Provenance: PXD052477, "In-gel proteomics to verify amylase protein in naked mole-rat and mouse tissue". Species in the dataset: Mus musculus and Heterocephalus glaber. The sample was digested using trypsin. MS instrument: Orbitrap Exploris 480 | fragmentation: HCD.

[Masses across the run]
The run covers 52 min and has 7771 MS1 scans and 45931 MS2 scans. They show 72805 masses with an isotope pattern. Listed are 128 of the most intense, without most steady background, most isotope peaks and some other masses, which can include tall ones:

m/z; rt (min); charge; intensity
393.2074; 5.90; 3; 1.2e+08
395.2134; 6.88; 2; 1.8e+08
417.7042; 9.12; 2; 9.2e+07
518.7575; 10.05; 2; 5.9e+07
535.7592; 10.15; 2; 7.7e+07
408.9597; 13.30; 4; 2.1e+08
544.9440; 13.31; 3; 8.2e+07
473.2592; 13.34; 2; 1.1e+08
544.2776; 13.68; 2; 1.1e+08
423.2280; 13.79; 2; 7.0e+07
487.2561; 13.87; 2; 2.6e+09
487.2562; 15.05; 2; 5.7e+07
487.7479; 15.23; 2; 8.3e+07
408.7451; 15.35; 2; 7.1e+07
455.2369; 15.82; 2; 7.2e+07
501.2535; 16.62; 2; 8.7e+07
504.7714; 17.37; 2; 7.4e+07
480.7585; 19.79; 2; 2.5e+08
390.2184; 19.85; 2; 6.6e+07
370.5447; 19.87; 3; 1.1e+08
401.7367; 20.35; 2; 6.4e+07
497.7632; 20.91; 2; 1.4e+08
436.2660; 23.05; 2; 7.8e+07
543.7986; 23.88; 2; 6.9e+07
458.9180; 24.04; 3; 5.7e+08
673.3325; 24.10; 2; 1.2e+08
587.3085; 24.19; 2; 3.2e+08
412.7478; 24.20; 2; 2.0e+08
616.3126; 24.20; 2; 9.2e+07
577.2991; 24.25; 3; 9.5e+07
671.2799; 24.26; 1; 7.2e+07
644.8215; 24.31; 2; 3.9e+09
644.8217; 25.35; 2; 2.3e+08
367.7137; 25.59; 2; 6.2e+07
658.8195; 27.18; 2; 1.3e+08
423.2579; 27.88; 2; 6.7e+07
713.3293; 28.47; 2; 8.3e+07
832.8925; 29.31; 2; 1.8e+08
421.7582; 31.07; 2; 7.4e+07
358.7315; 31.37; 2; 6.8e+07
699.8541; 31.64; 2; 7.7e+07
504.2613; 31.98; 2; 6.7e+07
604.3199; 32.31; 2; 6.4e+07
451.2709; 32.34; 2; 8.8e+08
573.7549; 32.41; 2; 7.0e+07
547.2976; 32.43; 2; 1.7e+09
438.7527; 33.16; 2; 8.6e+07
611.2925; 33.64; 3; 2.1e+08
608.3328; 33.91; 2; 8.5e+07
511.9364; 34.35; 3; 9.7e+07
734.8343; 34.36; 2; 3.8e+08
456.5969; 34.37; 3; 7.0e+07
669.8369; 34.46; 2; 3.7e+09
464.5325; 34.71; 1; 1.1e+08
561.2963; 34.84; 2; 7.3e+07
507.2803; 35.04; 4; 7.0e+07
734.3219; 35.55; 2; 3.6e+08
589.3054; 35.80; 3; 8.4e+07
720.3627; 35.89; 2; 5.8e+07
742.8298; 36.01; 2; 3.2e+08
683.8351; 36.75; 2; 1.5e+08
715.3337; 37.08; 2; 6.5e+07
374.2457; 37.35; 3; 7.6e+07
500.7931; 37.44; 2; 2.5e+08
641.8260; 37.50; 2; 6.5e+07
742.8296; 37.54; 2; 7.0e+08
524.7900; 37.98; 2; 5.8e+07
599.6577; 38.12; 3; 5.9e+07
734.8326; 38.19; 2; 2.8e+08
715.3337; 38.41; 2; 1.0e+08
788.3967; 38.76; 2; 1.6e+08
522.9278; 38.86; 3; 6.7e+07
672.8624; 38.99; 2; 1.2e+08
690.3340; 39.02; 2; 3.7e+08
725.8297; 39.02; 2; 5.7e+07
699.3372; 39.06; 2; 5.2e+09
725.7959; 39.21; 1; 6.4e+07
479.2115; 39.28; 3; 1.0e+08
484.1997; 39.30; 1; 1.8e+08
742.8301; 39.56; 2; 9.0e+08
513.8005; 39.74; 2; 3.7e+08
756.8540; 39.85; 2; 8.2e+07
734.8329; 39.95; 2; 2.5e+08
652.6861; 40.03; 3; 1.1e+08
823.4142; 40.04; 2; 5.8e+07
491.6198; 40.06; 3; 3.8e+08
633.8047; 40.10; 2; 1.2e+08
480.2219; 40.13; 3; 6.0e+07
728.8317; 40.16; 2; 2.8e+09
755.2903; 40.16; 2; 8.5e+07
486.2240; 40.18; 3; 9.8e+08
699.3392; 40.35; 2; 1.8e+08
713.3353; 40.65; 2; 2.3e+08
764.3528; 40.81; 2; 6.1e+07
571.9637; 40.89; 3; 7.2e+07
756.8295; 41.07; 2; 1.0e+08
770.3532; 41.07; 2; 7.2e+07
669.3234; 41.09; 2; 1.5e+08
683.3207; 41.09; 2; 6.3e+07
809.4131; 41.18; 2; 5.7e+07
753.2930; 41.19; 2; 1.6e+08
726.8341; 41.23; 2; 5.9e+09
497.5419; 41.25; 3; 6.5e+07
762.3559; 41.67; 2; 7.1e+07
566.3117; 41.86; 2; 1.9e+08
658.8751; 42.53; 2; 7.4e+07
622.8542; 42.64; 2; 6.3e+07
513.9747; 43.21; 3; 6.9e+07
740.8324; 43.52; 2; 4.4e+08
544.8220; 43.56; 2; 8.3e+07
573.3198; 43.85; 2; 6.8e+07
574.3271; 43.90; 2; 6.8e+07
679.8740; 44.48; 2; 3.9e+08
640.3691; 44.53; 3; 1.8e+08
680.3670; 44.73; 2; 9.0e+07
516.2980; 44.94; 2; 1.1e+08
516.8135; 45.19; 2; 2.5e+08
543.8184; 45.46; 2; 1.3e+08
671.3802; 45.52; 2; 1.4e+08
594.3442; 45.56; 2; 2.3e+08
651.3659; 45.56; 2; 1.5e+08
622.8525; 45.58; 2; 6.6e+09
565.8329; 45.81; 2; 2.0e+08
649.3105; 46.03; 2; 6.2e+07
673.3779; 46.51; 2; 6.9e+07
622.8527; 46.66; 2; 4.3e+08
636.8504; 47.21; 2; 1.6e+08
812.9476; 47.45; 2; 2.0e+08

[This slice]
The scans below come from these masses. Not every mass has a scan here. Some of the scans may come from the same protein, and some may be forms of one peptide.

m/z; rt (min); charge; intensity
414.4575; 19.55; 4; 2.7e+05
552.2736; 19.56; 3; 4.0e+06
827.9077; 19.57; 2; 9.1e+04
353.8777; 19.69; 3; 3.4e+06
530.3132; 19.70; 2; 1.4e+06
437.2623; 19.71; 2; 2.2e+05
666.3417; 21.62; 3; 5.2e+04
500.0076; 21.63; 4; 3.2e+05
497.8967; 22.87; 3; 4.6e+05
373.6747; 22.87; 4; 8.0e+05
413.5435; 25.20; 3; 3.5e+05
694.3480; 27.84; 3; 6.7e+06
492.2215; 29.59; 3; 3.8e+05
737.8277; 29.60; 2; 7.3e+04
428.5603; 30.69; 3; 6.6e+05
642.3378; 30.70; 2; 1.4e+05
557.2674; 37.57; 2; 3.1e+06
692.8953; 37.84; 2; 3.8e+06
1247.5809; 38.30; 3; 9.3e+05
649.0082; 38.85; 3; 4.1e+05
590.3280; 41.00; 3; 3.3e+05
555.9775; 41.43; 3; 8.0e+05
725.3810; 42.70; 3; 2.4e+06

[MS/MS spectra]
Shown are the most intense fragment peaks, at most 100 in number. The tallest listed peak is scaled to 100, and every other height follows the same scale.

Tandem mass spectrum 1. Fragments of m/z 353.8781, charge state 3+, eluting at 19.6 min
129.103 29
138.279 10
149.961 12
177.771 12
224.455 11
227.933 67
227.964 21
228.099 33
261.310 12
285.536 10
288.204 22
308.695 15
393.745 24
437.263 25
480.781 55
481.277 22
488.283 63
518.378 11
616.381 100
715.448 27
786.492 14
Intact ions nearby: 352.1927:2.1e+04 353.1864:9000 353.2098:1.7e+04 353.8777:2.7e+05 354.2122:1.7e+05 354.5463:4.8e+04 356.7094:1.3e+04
Interpretation: VSSAVKAELR [near certain, 99%]
Protein: Serine/threonine-protein phosphatase 2A 65 kDa regulatory subunit A alpha isoform (Ppp2r1a, Q76MZ3, Mus musculus)
Annotation: y(2) at 288.204, y(5)^2 at 308.695, y(7)^2 at 393.745, y(8)^2 at 437.263, y(9)^2 at 480.781, y(4) at 488.283, y(5) at 616.381, y(6) at 715.448, y(7) at 786.492

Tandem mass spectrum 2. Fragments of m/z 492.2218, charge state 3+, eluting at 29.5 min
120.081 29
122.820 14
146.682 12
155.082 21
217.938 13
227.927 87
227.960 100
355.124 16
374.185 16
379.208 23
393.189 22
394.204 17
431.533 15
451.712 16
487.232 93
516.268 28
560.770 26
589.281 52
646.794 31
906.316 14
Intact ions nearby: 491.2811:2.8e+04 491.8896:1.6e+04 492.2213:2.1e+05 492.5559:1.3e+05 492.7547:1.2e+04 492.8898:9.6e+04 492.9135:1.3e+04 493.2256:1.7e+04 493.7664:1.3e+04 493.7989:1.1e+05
Interpretation: (-17.03)-QADGFADRDHFGR [near certain, 99%]
Protein: Methylcrotonoyl-CoA carboxylase beta chain, mitochondrial (GW7_11004, G5C0H5, Heterocephalus glaber)
Annotation: immonium F at 120.081, a(2) at 155.082, b(4) at 355.124, y(3) at 379.208, y(10)^3 at 393.189, y(6)^2 at 394.204, y(11)^3 at 431.533, y(7)^2 at 451.712, y(8)^2 at 487.232, y(4) at 516.268, y(9)^2 at 560.770, y(10)^2 at 589.281, y(11)^2 at 646.794

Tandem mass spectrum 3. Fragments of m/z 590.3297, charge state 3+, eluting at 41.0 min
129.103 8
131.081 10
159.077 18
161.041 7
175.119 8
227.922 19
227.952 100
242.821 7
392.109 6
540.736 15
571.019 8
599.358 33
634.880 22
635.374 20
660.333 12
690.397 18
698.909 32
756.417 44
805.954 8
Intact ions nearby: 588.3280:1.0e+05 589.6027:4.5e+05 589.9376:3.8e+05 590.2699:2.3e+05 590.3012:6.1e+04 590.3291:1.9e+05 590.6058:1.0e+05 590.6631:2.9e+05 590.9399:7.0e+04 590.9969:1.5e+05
Interpretation: SAVDQAGGAQIVIDRLR [very likely, 90%]
Protein: Rap1 GTPase-GDP dissociation stimulator 1 (Rap1gds1, A0AAX6PBJ7, Heterocephalus glaber)
Annotation: a(2) at 131.081, b(2) at 159.077, y(1) at 175.119, y(11)^2 at 599.358, y(12)^2 at 634.880, y(13)-NH3^2 at 690.397, y(13)^2 at 698.909, y(14)^2 at 756.417, y(15)^2 at 805.954

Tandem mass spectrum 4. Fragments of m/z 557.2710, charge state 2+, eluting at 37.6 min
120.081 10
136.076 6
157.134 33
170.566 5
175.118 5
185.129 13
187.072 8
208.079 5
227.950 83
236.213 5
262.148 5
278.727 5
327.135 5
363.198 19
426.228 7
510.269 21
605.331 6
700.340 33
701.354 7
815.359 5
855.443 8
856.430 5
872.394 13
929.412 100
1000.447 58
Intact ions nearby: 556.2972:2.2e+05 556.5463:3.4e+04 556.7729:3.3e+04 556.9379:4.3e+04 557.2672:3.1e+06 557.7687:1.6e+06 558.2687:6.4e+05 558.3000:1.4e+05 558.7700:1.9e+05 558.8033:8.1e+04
Interpretation: LAGGDW(+3.99)FTSR [very likely, 90%]
Protein: Serine/threonine-protein phosphatase 2A 65 kDa regulatory subunit A alpha isoform (Ppp2r1a, Q76MZ3, Mus musculus)
Annotation: immonium F at 120.081, a(2) at 157.134, y(1) at 175.118, b(2) at 185.129, y(2) at 262.148, y(3) at 363.198, y(4) at 510.269, y(5) at 700.340, y(6) at 815.359, y(7) at 872.394, y(8) at 929.412, y(9) at 1000.447

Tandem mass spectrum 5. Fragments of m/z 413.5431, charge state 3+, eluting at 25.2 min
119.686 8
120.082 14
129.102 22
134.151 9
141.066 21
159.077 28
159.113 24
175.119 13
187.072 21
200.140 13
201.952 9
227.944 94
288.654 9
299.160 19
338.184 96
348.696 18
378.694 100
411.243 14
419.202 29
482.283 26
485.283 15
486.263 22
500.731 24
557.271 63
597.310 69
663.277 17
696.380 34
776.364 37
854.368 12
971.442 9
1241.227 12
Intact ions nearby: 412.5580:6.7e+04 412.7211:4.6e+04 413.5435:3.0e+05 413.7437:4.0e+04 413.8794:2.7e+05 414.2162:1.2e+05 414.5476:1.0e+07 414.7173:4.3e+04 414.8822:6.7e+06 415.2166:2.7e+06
Interpretation: GEENLVDAHVR [near certain, 99%]
Protein: T-complex protein 1 subunit theta (CCT8, A0A0N8ESQ8, Heterocephalus glaber)
Annotation: a(2) at 159.077, y(1) at 175.119, b(2) at 187.072, y(5)^2 at 299.160, y(6)^2 at 348.696, y(3) at 411.243, y(4) at 482.283, y(5) at 597.310, y(6) at 696.380

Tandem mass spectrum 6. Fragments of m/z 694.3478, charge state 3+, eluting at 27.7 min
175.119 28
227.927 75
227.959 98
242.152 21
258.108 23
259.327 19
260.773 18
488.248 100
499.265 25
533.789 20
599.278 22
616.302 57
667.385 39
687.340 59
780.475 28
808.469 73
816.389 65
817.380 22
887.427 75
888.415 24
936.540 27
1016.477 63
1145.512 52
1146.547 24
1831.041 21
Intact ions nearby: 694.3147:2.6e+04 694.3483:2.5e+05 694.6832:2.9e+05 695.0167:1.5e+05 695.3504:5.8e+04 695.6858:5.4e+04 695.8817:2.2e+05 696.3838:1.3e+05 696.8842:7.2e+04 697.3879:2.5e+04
Interpretation: SSRPAPVLQEEAEAQPTDR [near certain, 99%]
Protein: NADH dehydrogenase [ubiquinone] flavoprotein 3, mitochondrial isoform X1 (Ndufv3, A0AAX6P2K5, Heterocephalus glaber)
Annotation: y(1) at 175.119, int LQ at 242.152, int QE at 258.108, y(4) at 488.248, b(5) at 499.265, y(5)-NH3 at 599.278, y(5) at 616.302, y(6) at 687.340, a(8) at 780.475, b(8) at 808.469, y(7) at 816.389, y(8) at 887.427, b(9) at 936.540, y(9) at 1016.477, y(10) at 1145.512

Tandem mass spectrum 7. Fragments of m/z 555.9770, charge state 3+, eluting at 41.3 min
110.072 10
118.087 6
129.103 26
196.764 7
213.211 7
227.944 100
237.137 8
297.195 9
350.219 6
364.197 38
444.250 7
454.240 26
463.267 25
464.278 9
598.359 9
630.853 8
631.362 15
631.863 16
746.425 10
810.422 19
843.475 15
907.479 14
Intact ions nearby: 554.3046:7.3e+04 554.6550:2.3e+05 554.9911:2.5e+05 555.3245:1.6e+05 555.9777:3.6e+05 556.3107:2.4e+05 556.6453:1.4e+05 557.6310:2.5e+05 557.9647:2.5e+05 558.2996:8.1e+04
Interpretation: (+42.01)-ALHVPKAPGFAQM(+15.99)LK [very likely, 85%]
Protein: T-complex protein 1 subunit theta (CCT8, A0A0N8ESQ8, Heterocephalus glaber)
Annotation: immonium H at 110.072, y(1)-H2O at 129.103, int PKA at 297.195, int LHV at 350.219, b(3) at 364.197, y(8)^2 at 454.240, b(4) at 463.267, y(7)-CH4SO at 746.425, y(7) at 810.422, y(8)-CH4SO at 843.475, y(8) at 907.479

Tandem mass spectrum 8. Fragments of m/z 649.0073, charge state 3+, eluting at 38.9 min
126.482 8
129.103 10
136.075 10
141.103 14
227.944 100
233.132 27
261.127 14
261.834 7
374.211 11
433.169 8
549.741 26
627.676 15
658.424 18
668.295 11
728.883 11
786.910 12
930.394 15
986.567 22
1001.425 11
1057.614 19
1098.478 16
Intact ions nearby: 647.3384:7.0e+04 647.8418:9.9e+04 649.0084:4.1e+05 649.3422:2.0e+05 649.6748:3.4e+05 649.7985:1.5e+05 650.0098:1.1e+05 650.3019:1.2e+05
Interpretation: M(+15.99)LIDAQAEAAEQLGKNVK [very likely, 90%]
Protein: Rap1 GTPase-GDP dissociation stimulator 1 (Rap1gds1, A0AAX6PBJ7, Heterocephalus glaber)
Annotation: y(1)-H2O at 129.103, a(2) at 233.132, b(2) at 261.127, b(3) at 374.211, precursor-CH4SO^3 at 627.676, y(6) at 658.424, y(14)^2 at 728.883, y(9) at 986.567, y(10) at 1057.614

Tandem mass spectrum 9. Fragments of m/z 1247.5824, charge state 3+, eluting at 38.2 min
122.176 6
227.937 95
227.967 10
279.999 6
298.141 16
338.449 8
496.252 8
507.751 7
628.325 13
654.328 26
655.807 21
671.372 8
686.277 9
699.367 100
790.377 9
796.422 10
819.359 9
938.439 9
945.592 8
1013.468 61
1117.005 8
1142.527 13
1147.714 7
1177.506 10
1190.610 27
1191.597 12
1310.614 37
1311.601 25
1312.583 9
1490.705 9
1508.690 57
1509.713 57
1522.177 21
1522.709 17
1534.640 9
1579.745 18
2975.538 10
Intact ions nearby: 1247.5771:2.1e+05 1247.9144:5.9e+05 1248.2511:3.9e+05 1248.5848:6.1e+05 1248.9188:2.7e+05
Interpretation: KLEEGAAPPPEAPDDTQESAQAPTPAEPFDNTTYR [very likely, 90%]
Protein: NADH dehydrogenase [ubiquinone] flavoprotein 3, mitochondrial isoform X1 (Ndufv3, A0AAX6P2K5, Heterocephalus glaber)
Annotation: int PEA at 298.141, b(6) at 628.325, y(5) at 654.328, y(11)^2 at 655.807, a(7) at 671.372, b(7) at 699.367, y(14)^2 at 790.377, b(8) at 796.422, b(18)^2 at 938.439, y(8) at 1013.468, b(22)^2 at 1117.005, y(9) at 1142.527, b(12) at 1190.610, y(11) at 1310.614, y(24)^2 at 1311.601, y(13)-H2O at 1490.705, y(13) at 1508.690, y(14) at 1579.745

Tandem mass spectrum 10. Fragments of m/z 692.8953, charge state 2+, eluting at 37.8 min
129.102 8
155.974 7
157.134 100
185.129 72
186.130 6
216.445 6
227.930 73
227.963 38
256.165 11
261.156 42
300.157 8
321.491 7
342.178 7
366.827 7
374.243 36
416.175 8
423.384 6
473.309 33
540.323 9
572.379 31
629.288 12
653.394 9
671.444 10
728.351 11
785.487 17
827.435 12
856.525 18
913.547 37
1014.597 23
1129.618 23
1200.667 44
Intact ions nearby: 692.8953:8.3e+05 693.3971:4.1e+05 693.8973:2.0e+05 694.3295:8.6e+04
Interpretation: AIADTGANVVVIGGK [near certain, 99%]
Protein: T-complex protein 1 subunit theta (CCT8, A0A0N8ESQ8, Heterocephalus glaber)
Annotation: y(1)-H2O at 129.102, a(2) at 157.134, b(2) at 185.129, b(2) M+1 at 186.130, b(3) at 256.165, y(3) at 261.156, int IAD at 300.157, int GANV at 342.178, y(4) at 374.243, y(5) at 473.309, y(6) at 572.379, y(7) at 671.444, y(8) at 785.487, y(9) at 856.525, y(10) at 913.547, y(11) at 1014.597, y(12) at 1129.618, y(13) at 1200.667

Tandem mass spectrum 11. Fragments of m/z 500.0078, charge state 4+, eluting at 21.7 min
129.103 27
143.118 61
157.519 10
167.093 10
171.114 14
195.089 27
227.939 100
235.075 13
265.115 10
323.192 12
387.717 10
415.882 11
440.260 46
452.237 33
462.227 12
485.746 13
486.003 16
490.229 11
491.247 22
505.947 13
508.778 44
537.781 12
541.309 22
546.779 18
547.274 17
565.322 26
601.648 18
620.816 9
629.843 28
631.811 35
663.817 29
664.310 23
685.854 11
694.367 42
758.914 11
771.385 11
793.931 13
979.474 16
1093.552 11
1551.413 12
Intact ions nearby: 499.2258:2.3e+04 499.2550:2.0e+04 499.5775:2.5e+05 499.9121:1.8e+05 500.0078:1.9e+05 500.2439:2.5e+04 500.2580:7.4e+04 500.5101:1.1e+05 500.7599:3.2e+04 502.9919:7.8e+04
Interpretation: GHSEAKEEILEEQRSVR [near certain, 99%]
Protein: NADH dehydrogenase [ubiquinone] flavoprotein 3, mitochondrial isoform X1 (Ndufv3, A0AAX6P2K5, Heterocephalus glaber)
Annotation: a(2) at 167.093, b(2) at 195.089, y(5)^2 at 323.192, y(6)^2 at 387.717, y(7)^2 at 452.237, y(12)^3 at 505.947, y(8)^2 at 508.778, y(9)^2 at 565.322, y(15)^3 at 601.648, y(10)^2 at 629.843, y(11)-NH3^2 at 685.854, y(11)^2 at 694.367, y(13)^2 at 793.931

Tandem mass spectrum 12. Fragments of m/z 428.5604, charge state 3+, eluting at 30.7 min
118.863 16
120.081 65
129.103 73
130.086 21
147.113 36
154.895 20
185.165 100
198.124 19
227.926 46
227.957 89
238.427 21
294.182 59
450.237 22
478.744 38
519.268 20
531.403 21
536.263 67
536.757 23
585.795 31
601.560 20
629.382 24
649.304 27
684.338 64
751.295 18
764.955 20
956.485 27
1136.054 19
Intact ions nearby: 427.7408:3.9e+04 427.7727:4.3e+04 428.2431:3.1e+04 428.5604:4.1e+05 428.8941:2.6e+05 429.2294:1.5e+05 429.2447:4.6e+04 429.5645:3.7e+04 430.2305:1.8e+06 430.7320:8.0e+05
Interpretation: IVDGSKFNEFK [near certain, 99%]
Protein: Methylcrotonoyl-CoA carboxylase beta chain, mitochondrial (GW7_11004, G5C0H5, Heterocephalus glaber)
Annotation: immonium F at 120.081, y(1)-H2O at 129.103, y(1)-NH3 at 130.086, y(1) at 147.113, a(2) at 185.165, y(2) at 294.182, y(7)^2 at 450.237, y(8)^2 at 478.744, y(9)^2 at 536.263, y(10)^2 at 585.795, y(5) at 684.338, y(8) at 956.485

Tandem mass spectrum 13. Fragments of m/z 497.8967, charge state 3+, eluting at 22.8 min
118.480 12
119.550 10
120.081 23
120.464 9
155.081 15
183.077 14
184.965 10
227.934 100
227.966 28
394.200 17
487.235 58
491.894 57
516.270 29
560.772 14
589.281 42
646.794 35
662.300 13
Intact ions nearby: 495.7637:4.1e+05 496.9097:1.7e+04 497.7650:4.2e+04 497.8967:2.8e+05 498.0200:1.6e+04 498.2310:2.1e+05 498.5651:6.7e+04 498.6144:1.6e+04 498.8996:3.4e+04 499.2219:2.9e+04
Against scan 2, the neutral mass is about 17.02 Da heavier. Shared peaks include that scan's y(4), y(6)^2, y(8)^2, y(9)^2, y(10)^2 and y(11)^2.
Interpretation: QADGFADRDHFGR [near certain, 99%]
Protein: Methylcrotonoyl-CoA carboxylase beta chain, mitochondrial (GW7_11004, G5C0H5, Heterocephalus glaber)
Annotation: immonium F at 120.081, b(2)-NH3 at 183.077, y(6)^2 at 394.200, y(8)^2 at 487.235, precursor-H2O^3 at 491.894, y(4) at 516.270, y(9)^2 at 560.772, y(10)^2 at 589.281, y(11)^2 at 646.794

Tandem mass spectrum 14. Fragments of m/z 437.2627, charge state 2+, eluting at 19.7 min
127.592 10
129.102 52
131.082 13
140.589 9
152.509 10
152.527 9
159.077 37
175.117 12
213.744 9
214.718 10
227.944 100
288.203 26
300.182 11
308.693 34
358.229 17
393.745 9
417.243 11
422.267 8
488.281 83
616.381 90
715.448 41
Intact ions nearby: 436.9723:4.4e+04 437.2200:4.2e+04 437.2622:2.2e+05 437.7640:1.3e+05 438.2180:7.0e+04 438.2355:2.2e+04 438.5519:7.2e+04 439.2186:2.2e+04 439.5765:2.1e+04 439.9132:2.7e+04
Compared with scan 1, this peptide measures about 186.10 Da lighter. The two peak together, so the shorter may have broken off the longer in the ion source. Shared peaks include that scan's y(2), y(4), y(5), y(5)^2, y(6) and y(7)^2.
Interpretation: SAVKAELR [near certain, 99%]
Protein: Serine/threonine-protein phosphatase 2A 65 kDa regulatory subunit A alpha isoform (Ppp2r1a, Q76MZ3, Mus musculus)
Annotation: a(2) at 131.082, b(2) at 159.077, y(1) at 175.117, y(2) at 288.203, y(5)-NH3^2 at 300.182, y(5)^2 at 308.693, y(6)^2 at 358.229, y(7)^2 at 393.745, y(3) at 417.243, y(4) at 488.281, y(5) at 616.381, y(6) at 715.448

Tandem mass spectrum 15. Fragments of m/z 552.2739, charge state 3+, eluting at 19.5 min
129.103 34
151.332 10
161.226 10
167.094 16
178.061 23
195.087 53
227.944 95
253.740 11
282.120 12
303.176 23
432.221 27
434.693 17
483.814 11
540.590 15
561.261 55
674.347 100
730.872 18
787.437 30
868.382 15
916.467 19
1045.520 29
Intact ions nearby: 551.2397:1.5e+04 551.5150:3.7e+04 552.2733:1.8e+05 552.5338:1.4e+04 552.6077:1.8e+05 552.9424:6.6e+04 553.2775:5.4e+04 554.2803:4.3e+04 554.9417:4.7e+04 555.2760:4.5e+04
Interpretation: GHSEAKEEILEEQR [near certain, 99%]
Protein: NADH dehydrogenase [ubiquinone] flavoprotein 3, mitochondrial isoform X1 (Ndufv3, A0AAX6P2K5, Heterocephalus glaber)
Annotation: a(2) at 167.094, b(2) at 195.087, b(3) at 282.120, y(2) at 303.176, y(3) at 432.221, b(8)^2 at 434.693, y(4) at 561.261, y(5) at 674.347, y(12)^2 at 730.872, y(6) at 787.437, b(8) at 868.382, y(7) at 916.467, y(8) at 1045.520

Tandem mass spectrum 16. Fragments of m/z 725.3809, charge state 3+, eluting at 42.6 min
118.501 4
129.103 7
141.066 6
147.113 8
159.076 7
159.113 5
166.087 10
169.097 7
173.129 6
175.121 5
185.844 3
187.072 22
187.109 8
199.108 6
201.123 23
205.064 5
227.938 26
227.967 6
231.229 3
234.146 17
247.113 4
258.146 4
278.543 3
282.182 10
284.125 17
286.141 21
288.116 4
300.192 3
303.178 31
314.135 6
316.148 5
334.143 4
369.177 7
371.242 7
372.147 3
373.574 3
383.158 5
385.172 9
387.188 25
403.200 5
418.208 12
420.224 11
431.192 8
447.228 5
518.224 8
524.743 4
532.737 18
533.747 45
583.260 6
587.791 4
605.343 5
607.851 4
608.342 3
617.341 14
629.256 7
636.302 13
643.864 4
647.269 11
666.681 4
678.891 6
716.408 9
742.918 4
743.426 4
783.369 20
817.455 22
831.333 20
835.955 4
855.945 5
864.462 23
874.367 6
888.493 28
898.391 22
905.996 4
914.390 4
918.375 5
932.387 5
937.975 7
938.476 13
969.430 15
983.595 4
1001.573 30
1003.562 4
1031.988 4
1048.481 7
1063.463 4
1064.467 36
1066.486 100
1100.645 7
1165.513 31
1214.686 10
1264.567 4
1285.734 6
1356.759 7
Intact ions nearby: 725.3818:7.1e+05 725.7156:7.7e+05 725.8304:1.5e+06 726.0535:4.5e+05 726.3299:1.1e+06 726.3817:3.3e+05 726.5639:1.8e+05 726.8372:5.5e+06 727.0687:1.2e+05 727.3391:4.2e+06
Interpretation: ISVM(+15.99)GGEQAANVLATVAKDQR [near certain, 99%]
Protein: Methylcrotonoyl-CoA carboxylase beta chain, mitochondrial (GW7_11004, G5C0H5, Heterocephalus glaber)
Annotation: a(2) at 173.129, y(1) at 175.121, b(2) at 201.123, b(3)-H2O at 282.182, b(3) at 300.192, y(2) at 303.178, int SVM(+15.99) at 334.143, y(3) at 418.208, b(4) at 447.228, y(11)^2 at 607.851, y(5) at 617.341, y(13)^2 at 678.891, y(6) at 716.408, y(14)^2 at 742.918, y(7) at 817.455, y(16)^2 at 835.955, y(17)-NH3^2 at 855.945, y(17)^2 at 864.462, y(8) at 888.493, y(18)^2 at 937.975, y(18)^2 M+1 at 938.476, y(9) at 1001.573, y(10) at 1100.645, y(11) at 1214.686, y(12) at 1285.734, y(13) at 1356.759

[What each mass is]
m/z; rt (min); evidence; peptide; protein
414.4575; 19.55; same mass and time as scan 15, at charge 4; GHSEAKEEILEEQR; Ndufv3
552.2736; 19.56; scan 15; GHSEAKEEILEEQR; Ndufv3
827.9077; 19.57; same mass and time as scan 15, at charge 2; GHSEAKEEILEEQR; Ndufv3
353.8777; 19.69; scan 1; VSSAVKAELR; Ppp2r1a
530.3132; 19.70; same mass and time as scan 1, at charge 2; VSSAVKAELR; Ppp2r1a
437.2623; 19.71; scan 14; SAVKAELR; Ppp2r1a
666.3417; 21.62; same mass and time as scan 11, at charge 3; GHSEAKEEILEEQRSVR; Ndufv3
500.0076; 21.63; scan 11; GHSEAKEEILEEQRSVR; Ndufv3
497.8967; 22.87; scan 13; QADGFADRDHFGR; Methylcrotonoyl-CoA carboxylase beta chain, mitochondrial (G5C0H5)
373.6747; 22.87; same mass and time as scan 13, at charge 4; QADGFADRDHFGR; Methylcrotonoyl-CoA carboxylase beta chain, mitochondrial (G5C0H5)
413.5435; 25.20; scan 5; GEENLVDAHVR; CCT8
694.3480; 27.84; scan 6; SSRPAPVLQEEAEAQPTDR; Ndufv3
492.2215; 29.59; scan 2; (-17.03)-QADGFADRDHFGR; Methylcrotonoyl-CoA carboxylase beta chain, mitochondrial (G5C0H5)
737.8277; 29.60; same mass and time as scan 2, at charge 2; (-17.03)-QADGFADRDHFGR; Methylcrotonoyl-CoA carboxylase beta chain, mitochondrial (G5C0H5)
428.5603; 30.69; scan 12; IVDGSKFNEFK; Methylcrotonoyl-CoA carboxylase beta chain, mitochondrial (G5C0H5)
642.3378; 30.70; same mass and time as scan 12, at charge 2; IVDGSKFNEFK; Methylcrotonoyl-CoA carboxylase beta chain, mitochondrial (G5C0H5)
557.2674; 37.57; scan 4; LAGGDW(+3.99)FTSR; Ppp2r1a
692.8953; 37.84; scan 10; AIADTGANVVVIGGK; CCT8
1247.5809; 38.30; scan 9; KLEEGAAPPPEAPDDTQESAQAPTPAEPFDNTTYR; Ndufv3
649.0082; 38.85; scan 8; M(+15.99)LIDAQAEAAEQLGKNVK; Rap1gds1
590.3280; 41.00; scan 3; SAVDQAGGAQIVIDRLR; Rap1gds1
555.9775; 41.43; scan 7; (+42.01)-ALHVPKAPGFAQM(+15.99)LK; CCT8
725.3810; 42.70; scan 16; ISVM(+15.99)GGEQAANVLATVAKDQR; Methylcrotonoyl-CoA carboxylase beta chain, mitochondrial (G5C0H5)

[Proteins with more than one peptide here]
- Scans 1, 4 and 14: 3 peptides of Serine/threonine-protein phosphatase 2A 65 kDa regulatory subunit A alpha isoform (Ppp2r1a, Q76MZ3, Mus musculus). These scans cover residues 135-144 and 158-167 of its 589 residues.
- Scans 2, 12, 13 and 16: 3 peptides of Methylcrotonoyl-CoA carboxylase beta chain, mitochondrial (GW7_11004, G5C0H5, Heterocephalus glaber). These scans cover residues 181-193, 338-348 and 473-493 of its 566 residues.
- Scans 3 and 8: 2 peptides of Rap1 GTPase-GDP dissociation stimulator 1 (Rap1gds1, A0AAX6PBJ7, Heterocephalus glaber). These scans cover residues 125-141 and 428-445 of its 607 residues.
- Scans 5, 7 and 10: 3 peptides of T-complex protein 1 subunit theta (CCT8, A0A0N8ESQ8, Heterocephalus glaber). These scans cover residues 2-16 and 271-296 of its 548 residues.
- Scans 6, 9, 11 and 15: 4 peptides of NADH dehydrogenase [ubiquinone] flavoprotein 3, mitochondrial isoform X1 (Ndufv3, A0AAX6P2K5, Heterocephalus glaber). These scans cover residues 349-419 of its 455 residues.